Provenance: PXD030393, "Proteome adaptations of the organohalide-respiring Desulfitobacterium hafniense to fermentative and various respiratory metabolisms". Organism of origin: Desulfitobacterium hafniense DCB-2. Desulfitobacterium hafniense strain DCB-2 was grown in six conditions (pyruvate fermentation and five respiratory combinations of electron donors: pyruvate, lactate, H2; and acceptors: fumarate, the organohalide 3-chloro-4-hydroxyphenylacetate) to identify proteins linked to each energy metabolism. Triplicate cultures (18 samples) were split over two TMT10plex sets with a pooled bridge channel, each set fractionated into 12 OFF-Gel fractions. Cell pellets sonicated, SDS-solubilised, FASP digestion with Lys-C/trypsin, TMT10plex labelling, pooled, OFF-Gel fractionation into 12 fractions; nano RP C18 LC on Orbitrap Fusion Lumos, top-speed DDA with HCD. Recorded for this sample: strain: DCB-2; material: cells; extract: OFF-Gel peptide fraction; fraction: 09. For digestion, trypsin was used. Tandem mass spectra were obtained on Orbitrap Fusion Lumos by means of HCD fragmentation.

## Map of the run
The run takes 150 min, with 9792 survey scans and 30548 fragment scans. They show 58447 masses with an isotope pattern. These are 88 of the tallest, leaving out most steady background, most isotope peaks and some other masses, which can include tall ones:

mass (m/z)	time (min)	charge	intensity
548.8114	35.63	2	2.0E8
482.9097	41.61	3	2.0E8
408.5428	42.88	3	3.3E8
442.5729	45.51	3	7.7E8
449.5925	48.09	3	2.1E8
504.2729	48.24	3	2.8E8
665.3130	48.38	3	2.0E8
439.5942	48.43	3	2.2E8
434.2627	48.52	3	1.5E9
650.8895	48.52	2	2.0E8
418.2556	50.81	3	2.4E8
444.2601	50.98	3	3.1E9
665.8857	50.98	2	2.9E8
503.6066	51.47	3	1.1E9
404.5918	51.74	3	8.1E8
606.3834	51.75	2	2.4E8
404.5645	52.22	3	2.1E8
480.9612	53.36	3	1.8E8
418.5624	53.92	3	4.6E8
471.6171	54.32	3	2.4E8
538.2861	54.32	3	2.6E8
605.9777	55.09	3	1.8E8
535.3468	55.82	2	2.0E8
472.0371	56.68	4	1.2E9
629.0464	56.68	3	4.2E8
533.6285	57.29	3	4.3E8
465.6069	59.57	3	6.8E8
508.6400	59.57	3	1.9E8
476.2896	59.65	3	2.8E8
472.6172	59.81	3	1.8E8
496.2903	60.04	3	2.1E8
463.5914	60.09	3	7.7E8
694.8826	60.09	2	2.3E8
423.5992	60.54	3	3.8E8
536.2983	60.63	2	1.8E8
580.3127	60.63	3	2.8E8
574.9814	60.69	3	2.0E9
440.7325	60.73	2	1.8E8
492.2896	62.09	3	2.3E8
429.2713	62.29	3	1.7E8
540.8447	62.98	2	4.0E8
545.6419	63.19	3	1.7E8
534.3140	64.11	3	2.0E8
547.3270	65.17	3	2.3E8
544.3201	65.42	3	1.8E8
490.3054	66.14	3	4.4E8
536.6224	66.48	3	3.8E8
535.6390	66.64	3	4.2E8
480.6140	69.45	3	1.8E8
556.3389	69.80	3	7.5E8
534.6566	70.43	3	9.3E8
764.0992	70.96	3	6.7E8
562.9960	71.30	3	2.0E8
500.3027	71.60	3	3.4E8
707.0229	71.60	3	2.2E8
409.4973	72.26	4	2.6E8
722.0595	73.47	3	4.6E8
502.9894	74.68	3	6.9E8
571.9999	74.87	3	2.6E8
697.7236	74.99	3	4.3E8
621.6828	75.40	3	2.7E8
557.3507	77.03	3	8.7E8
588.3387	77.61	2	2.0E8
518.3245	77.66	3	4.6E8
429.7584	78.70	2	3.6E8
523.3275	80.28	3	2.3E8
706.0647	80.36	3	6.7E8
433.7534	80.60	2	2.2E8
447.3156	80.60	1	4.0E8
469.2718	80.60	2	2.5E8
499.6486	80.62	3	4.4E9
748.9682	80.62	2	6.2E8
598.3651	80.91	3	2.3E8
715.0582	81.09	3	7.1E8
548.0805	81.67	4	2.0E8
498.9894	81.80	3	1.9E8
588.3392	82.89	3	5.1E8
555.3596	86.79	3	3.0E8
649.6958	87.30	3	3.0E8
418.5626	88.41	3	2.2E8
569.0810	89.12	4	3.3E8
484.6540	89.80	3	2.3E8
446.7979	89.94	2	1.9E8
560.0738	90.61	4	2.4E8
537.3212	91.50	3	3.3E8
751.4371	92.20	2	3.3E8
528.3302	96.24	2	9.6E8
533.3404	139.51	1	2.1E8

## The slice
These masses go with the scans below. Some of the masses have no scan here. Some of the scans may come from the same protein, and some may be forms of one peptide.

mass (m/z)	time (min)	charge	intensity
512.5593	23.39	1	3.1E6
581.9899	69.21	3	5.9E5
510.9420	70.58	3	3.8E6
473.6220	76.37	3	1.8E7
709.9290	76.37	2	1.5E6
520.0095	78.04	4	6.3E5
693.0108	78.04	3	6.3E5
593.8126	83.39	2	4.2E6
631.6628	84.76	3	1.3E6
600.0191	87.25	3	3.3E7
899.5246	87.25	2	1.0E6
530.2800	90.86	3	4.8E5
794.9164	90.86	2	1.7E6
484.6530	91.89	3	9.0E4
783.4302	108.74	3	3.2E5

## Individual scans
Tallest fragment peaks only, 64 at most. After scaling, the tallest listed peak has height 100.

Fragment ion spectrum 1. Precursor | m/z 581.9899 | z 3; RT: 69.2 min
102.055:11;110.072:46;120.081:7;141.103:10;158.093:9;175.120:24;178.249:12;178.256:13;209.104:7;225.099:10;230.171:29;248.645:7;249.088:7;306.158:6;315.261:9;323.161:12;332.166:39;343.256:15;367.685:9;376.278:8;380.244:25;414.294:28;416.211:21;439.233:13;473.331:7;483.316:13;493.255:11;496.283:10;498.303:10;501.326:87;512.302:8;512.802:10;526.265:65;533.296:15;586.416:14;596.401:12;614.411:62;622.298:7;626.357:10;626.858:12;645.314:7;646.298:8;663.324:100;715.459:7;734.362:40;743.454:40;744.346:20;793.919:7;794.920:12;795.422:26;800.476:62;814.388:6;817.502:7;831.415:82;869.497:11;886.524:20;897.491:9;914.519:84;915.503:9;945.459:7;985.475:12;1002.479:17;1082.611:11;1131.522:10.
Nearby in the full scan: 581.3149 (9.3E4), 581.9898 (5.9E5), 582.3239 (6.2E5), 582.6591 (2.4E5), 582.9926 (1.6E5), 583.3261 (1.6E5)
Marked peaks:
mz,ion
102.055,immonium E
120.081,immonium F
158.093,y1-NH3
175.120,y1
230.171,whole tag
380.244,b3²⁺
493.255,y5
512.302,b5²⁺
512.802,b5²⁺+i
622.298,y6
626.357,b7²⁺
626.858,b7²⁺+i
985.475,y9
Top hit: (tmt)-K(tmt)GDTYVEFGGGR (90%)
Probable second peptide in the scan: (tmt)-LASIEGNPAHSYTR [z=3] - b2 414.294, y3 439.233, b3 501.326, y4 526.265, b4 614.411, y5 663.324, y6 734.362, b5 743.454, b6 800.476, y7 831.415, b7 914.519, y8 945.459, y9 1002.479, b9 1082.611, y10 1131.522

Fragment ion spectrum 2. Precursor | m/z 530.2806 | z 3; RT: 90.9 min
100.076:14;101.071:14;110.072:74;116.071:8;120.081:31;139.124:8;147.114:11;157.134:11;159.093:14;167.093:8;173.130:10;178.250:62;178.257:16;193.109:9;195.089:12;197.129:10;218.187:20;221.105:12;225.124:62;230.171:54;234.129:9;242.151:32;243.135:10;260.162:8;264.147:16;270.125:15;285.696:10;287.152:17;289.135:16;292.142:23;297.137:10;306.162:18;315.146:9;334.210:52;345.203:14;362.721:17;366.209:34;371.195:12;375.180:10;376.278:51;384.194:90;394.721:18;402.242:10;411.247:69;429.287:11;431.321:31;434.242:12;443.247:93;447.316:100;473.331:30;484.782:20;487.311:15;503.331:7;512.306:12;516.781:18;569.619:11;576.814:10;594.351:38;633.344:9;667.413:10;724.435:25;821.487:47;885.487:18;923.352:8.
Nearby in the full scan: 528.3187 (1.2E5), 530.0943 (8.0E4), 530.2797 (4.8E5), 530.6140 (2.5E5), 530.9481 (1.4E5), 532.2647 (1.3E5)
Marked peaks:
mz,ion
101.071,immonium Q
110.072,immonium H
120.081,immonium F
159.093,immonium W
225.124,b2-H2O
230.171,whole tag
243.135,b2
292.142,internal-PGH
334.210,y4-CH4SO²⁺
362.721,y5-CH4SO²⁺
366.209,y4²⁺
371.195,b3
376.278,y1
394.721,y5²⁺
411.247,y6-CH4SO²⁺
443.247,y6²⁺
447.316,y2
484.782,y7-CH4SO²⁺
516.781,y7²⁺
594.351,y3
667.413,y4-CH4SO
724.435,y5-CH4SO
821.487,y6-CH4SO
885.487,y6
Top hit: (ac)-SIQWFPGHM(ox)AK(tmt) (99%)

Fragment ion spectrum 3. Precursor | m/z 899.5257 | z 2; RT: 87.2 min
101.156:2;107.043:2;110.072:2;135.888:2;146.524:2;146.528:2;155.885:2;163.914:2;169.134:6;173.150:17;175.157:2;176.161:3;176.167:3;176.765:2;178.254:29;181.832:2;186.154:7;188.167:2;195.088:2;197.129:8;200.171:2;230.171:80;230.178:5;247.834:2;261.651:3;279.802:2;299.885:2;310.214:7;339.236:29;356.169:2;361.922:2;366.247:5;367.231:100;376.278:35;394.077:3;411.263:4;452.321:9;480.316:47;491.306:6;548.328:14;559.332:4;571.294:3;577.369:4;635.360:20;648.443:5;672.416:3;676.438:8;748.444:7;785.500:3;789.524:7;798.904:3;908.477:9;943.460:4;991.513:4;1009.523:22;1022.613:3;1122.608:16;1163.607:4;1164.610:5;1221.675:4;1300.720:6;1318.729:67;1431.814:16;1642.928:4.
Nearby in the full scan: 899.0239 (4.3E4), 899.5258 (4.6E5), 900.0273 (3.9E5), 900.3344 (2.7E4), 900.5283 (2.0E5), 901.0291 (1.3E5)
Marked peaks:
mz,ion
110.072,immonium H
169.134,internal-PV-CO
197.129,internal-PV
230.171,whole tag
310.214,internal-LPV
339.236,a1
367.231,b1
376.278,y1
411.263,internal-PVIT
452.321,a2
480.316,b2
491.306,y2
548.328,y3
571.294,internal-PVITC(cam)
577.369,b3
635.360,y4
648.443,a4
676.438,b4
748.444,y5
789.524,b5
908.477,y6
991.513,y7-H2O
1009.523,y7
1122.608,y8
1221.675,y9
1300.720,y10-H2O
1318.729,y10
1431.814,y11
Top hit: (tmt)-HLPVITC(cam)LSGDK(tmt) (99%)

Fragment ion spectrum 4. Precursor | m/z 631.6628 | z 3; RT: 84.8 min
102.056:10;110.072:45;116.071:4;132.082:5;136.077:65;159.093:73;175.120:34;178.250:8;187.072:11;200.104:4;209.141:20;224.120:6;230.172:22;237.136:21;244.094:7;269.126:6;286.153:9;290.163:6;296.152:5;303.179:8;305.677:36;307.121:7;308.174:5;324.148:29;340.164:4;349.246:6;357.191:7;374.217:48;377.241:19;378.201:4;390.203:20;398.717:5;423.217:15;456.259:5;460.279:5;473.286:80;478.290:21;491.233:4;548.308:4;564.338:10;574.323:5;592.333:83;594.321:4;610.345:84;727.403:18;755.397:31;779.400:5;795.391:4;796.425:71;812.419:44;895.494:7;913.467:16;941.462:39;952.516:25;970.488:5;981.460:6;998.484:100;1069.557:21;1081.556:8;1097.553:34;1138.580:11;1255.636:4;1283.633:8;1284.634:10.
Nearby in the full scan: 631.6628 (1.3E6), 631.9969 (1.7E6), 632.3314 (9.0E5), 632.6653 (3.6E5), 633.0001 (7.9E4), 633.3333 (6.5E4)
Marked peaks:
mz,ion
102.056,immonium E
110.072,immonium H
136.077,immonium Y
159.093,immonium W
175.120,y1
187.072,internal-GE
200.104,internal-AQ
209.141,internal-HV-CO
230.172,whole tag
237.136,internal-HV
244.094,internal-GEG
286.153,y2-NH3
296.152,internal-WH-CO
303.179,y2
305.677,y5²⁺
308.174,internal-HVA
324.148,internal-WH
349.246,a1
357.191,y3-NH3
374.217,y3
377.241,b1
390.203,y6-NH3²⁺
398.717,y6²⁺
423.217,internal-VWH
456.259,y4-NH3
460.279,b2-H2O
473.286,y4
478.290,b2
564.338,a3
574.323,b3-H2O
592.333,b3
610.345,y5
727.403,a4
755.397,b4
779.400,y6-NH3
795.391,b5-NH3
796.425,y6
812.419,b5
895.494,y7
913.467,a6
941.462,b6
952.516,y8
970.488,a7
981.460,b7-NH3
998.484,b7
1069.557,a8
1081.556,y9
1097.553,b8
1138.580,y10
1255.636,a9
1283.633,b9
1284.634,b9+i
Top hit: (tmt)-FTNYGEGVWHVAQR (99%)

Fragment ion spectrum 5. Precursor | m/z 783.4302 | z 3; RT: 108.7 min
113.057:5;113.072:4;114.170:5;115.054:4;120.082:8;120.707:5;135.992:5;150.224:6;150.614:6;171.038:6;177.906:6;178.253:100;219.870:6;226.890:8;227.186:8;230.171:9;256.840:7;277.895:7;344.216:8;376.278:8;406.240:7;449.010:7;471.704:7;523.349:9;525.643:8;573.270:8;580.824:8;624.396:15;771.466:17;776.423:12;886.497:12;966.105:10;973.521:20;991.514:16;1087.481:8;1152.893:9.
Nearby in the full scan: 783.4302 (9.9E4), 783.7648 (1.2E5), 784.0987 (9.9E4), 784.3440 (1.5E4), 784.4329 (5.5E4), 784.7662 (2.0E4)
Marked peaks: -
Top hit: no confident match

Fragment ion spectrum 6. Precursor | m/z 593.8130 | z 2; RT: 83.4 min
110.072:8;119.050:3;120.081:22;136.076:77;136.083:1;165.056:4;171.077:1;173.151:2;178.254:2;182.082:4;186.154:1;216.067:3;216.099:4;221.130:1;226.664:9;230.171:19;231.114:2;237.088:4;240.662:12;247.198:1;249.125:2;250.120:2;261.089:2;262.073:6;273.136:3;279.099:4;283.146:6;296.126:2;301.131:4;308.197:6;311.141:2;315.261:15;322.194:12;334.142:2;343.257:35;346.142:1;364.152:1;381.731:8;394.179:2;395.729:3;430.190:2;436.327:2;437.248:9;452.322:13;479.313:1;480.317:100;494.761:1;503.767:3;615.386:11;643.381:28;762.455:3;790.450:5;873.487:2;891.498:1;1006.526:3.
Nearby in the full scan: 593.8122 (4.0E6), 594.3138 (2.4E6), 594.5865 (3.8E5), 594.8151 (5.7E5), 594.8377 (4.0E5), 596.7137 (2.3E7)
Marked peaks:
mz,ion
110.072,immonium H
120.081,immonium F
136.076,immonium Y
182.082,y1
216.099,internal-TN
221.130,internal-FT-CO
230.171,whole tag
231.114,internal-FT-H2O
249.125,internal-FT
273.136,internal-HY-CO
279.099,y2-NH3
283.146,internal-YF-CO
296.126,y2
301.131,internal-HY
311.141,internal-YF
315.261,a1
343.257,b1
395.729,b4²⁺
437.248,b5-H2O²⁺
452.322,a2
480.317,b2
494.761,b6-NH3²⁺
615.386,a3
643.381,b3
762.455,a4
790.450,b4
873.487,b5-H2O
891.498,b5
Top hit: (tmt)-IHYFTNY (98%)

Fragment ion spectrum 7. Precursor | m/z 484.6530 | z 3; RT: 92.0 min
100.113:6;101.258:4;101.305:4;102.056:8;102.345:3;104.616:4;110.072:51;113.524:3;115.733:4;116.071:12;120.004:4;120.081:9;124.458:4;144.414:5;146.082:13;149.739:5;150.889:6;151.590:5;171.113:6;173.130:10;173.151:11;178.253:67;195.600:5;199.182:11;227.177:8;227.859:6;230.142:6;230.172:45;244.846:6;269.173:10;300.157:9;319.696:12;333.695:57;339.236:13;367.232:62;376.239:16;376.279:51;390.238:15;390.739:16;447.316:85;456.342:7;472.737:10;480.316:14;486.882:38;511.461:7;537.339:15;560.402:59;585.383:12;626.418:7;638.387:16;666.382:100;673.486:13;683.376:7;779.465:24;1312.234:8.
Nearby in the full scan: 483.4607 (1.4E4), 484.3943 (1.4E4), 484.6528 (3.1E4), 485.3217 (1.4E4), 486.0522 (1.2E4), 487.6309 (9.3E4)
Marked peaks:
mz,ion
102.056,immonium E
110.072,immonium H
171.113,internal-IG
199.182,internal-LL-CO
227.177,internal-LL
230.172,whole tag
269.173,b3²⁺
300.157,internal-IGE
333.695,b4²⁺
339.236,a1
367.232,b1
376.279,y1
390.238,b5²⁺
447.316,y2
480.316,b2
537.339,b3
560.402,y3
638.387,a4
666.382,b4
673.486,y4
779.465,b5
Top hit: (tmt)-HIGELLLAK(tmt) (99%)

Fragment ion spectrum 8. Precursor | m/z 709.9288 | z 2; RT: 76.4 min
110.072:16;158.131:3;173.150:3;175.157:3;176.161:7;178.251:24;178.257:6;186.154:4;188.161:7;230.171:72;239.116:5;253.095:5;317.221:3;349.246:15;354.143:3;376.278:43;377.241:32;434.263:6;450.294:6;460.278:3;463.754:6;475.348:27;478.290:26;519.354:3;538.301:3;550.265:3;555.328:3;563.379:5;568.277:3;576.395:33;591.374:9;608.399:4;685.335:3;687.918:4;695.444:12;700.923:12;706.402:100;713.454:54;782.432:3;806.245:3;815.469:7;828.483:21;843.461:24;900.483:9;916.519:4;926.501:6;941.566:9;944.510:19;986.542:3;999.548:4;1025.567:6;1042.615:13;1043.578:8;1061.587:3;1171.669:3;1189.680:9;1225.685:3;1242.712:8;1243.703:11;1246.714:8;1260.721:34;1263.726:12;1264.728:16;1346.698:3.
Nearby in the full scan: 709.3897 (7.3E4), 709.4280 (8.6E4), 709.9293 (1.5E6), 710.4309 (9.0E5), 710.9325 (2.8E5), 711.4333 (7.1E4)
Marked peaks:
mz,ion
110.072,immonium H
230.171,whole tag
239.116,internal-HT
253.095,internal-DH
349.246,a1
354.143,internal-DHT
376.278,y1
377.241,b1
450.294,a2
460.278,b2-H2O
463.754,b6-H2O²⁺
475.348,y2
478.290,b2
563.379,a3
576.395,y3
591.374,b3
695.444,y4-H2O
700.923,prec-H2O²⁺
706.402,b4
713.454,y4
815.469,a5
828.483,y5
843.461,b5
916.519,a6
926.501,b6-H2O
941.566,y6
944.510,b6
1025.567,b7-H2O
1042.615,y7
1043.578,b7
Top hit: (tmt)-FTLDHTVK(tmt) (99%)

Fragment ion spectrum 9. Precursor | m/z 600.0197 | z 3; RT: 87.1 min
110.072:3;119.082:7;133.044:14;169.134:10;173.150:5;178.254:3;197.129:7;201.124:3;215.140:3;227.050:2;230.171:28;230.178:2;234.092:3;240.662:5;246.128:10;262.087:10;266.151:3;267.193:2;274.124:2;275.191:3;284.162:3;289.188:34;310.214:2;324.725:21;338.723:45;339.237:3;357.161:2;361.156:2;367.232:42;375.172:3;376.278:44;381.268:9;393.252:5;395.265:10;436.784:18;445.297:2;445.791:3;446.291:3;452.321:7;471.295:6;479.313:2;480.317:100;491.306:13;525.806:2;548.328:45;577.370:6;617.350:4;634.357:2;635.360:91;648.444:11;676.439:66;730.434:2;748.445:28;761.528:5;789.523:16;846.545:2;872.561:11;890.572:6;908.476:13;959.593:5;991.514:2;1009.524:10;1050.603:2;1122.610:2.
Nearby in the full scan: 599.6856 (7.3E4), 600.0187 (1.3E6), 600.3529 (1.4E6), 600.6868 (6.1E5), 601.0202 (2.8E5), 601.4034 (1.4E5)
The same neutral mass as scan 3, in a different charge state and at about the same time. Recurring here: that scan's y1, y2, y3, y4, y5, y6, y7 and y8.
Marked peaks:
mz,ion
110.072,immonium H
133.044,immonium C(cam)
169.134,internal-PV-CO
197.129,internal-PV
201.124,internal-LS
215.140,internal-IT
230.171,whole tag
234.092,internal-TC(cam)-CO
240.662,b2²⁺
246.128,internal-C(cam)L-CO
262.087,internal-TC(cam)
266.151,y3-NH3²⁺
274.124,internal-C(cam)L
289.188,b3²⁺
310.214,internal-LPV
338.723,b4²⁺
339.237,a1
357.161,internal-ITC(cam)-H2O
361.156,internal-C(cam)LS
367.232,b1
375.172,internal-ITC(cam)
376.278,y1
395.265,b5²⁺
436.784,b6-H2O²⁺
445.791,b6²⁺
452.321,a2
480.317,b2
491.306,y2
525.806,b7²⁺
548.328,y3
577.370,b3
617.350,y4-H2O
635.360,y4
648.444,a4
676.439,b4
730.434,y5-H2O
748.445,y5
761.528,a5
789.523,b5
872.561,b6-H2O
890.572,b6
908.476,y6
991.514,y7-H2O
1009.524,y7
1050.603,b7
1122.610,y8
Top hit: (tmt)-HLPVITC(cam)LSGDK(tmt) (99%)

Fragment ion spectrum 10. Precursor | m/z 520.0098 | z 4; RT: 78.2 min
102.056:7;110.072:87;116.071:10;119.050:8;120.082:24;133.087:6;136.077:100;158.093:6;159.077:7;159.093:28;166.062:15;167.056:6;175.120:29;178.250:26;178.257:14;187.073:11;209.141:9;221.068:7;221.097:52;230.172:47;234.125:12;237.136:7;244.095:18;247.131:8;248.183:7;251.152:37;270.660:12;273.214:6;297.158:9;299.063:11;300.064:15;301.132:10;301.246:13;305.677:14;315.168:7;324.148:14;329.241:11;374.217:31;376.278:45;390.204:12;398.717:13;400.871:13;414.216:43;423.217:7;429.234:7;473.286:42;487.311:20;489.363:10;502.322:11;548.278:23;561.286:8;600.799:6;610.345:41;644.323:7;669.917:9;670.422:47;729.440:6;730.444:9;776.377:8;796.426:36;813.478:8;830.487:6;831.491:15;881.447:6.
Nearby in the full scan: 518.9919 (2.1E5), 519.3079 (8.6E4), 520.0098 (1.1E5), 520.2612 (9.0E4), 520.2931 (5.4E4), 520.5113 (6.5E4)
Compared with scan 4, the neutral mass is about 184.04 Da heavier. Recurring here: scan 4's y1, y3, y4, y5, y5²⁺, y6 and y6²⁺. Shifted by that mass: scan 4's b1 to 561.286 (b4 here), b3 to 776.377 (b6 here).
Marked peaks:
mz,ion
102.056,immonium E
110.072,immonium H
120.082,immonium F
136.077,immonium Y
158.093,y1-NH3
159.077,internal-GE-CO
159.093,immonium W
175.120,y1
187.073,internal-GE
209.141,internal-HV-CO
237.136,internal-HV
244.095,internal-GEG
251.152,b2
301.132,internal-HY
305.677,y5²⁺
324.148,internal-WH
374.217,y3
390.204,y6-NH3²⁺
398.717,y6²⁺
414.216,b3
423.217,internal-VWH
473.286,y4
561.286,b4
610.345,y5
644.323,b5-H2O
776.377,b6
796.426,y6
Top hit: IHYFTNYGEGVWHVAQR (99%)

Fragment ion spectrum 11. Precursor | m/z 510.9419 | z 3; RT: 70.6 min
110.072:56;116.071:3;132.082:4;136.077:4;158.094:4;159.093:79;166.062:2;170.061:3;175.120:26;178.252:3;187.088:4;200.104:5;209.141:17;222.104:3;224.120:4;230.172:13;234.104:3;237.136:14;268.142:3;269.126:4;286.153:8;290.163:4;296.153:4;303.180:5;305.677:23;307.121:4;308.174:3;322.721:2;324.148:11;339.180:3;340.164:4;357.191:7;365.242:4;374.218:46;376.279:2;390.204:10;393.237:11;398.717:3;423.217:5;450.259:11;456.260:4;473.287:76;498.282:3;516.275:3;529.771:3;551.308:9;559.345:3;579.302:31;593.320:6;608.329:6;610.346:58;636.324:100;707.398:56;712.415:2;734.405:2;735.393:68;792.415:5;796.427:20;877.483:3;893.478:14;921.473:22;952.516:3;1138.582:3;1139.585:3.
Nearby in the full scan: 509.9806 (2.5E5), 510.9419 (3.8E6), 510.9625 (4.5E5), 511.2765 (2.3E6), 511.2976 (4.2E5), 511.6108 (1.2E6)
Against scan 4, this peptide measures about 362.16 Da lighter. Recurring here: scan 4's y3, y4, y5, y5²⁺, y6, y6²⁺, y8 and y10. Shifted by that mass: scan 4's b4 to 393.237 (b1 here), b5 to 450.259 (b2 here), b6 to 579.302 (b3 here), b7 to 636.324 (b4 here), b8 to 735.393 (b5 here).
Marked peaks:
mz,ion
110.072,immonium H
136.077,immonium Y
158.094,y1-NH3
159.093,immonium W
175.120,y1
200.104,internal-AQ
209.141,internal-HV-CO
230.172,whole tag
237.136,internal-HV
286.153,y2-NH3
296.153,internal-WH-CO
303.180,y2
305.677,y5²⁺
308.174,internal-HVA
324.148,internal-WH
357.191,y3-NH3
365.242,a1
374.218,y3
390.204,y6-NH3²⁺
393.237,b1
398.717,y6²⁺
423.217,internal-VWH
450.259,b2
456.260,y4-NH3
473.287,y4
529.771,b7²⁺
551.308,a3
579.302,b3
593.320,y5-NH3
608.329,a4
610.346,y5
636.324,b4
707.398,a5
735.393,b5
796.427,y6
893.478,a6
921.473,b6
952.516,y8
1138.582,y10
1139.585,b8-H2O
Top hit: (tmt)-YGEGVWHVAQR (99%)

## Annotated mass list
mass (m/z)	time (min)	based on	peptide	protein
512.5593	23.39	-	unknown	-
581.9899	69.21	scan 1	(tmt)-K(tmt)GDTYVEFGGGR	CO-methylating acetyl-CoA synthase (B8FXA2)
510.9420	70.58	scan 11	(tmt)-YGEGVWHVAQR	CO-methylating acetyl-CoA synthase (B8FXA2)
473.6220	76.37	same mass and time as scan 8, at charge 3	(tmt)-FTLDHTVK(tmt)	Ribosome biogenesis GTPase A (B8FRK9)
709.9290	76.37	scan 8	(tmt)-FTLDHTVK(tmt)	Ribosome biogenesis GTPase A (B8FRK9)
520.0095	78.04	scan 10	IHYFTNYGEGVWHVAQR	CO-methylating acetyl-CoA synthase (B8FXA2)
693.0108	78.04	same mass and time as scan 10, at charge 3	IHYFTNYGEGVWHVAQR	CO-methylating acetyl-CoA synthase (B8FXA2)
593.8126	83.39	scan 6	(tmt)-IHYFTNY	CO-methylating acetyl-CoA synthase (B8FXA2)
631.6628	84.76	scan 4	(tmt)-FTNYGEGVWHVAQR	CO-methylating acetyl-CoA synthase (B8FXA2)
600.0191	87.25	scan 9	(tmt)-HLPVITC(cam)LSGDK(tmt)	CO-methylating acetyl-CoA synthase (B8FXA2)
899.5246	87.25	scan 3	(tmt)-HLPVITC(cam)LSGDK(tmt)	CO-methylating acetyl-CoA synthase (B8FXA2)
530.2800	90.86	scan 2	(ac)-SIQWFPGHM(ox)AK(tmt)	Ribosome biogenesis GTPase A (B8FRK9)
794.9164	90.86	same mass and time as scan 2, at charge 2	(ac)-SIQWFPGHM(ox)AK(tmt)	Ribosome biogenesis GTPase A (B8FRK9)
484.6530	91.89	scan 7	(tmt)-HIGELLLAK(tmt)	CO-methylating acetyl-CoA synthase (B8FXA2)
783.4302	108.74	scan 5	unknown	-

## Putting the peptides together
- Scans 1, 3, 4, 6, 7, 9, 10 and 11: 7 peptides of CO-methylating acetyl-CoA synthase (Dhaf_2797, B8FXA2). These scans cover residues 61-72, 332-343, 404-420 and 440-448 of its 726 residues.
- Scans 2 and 8: 2 peptides of Ribosome biogenesis GTPase A (Dhaf_3753, B8FRK9). These scans cover residues 2-12 and 269-276 of its 276 residues.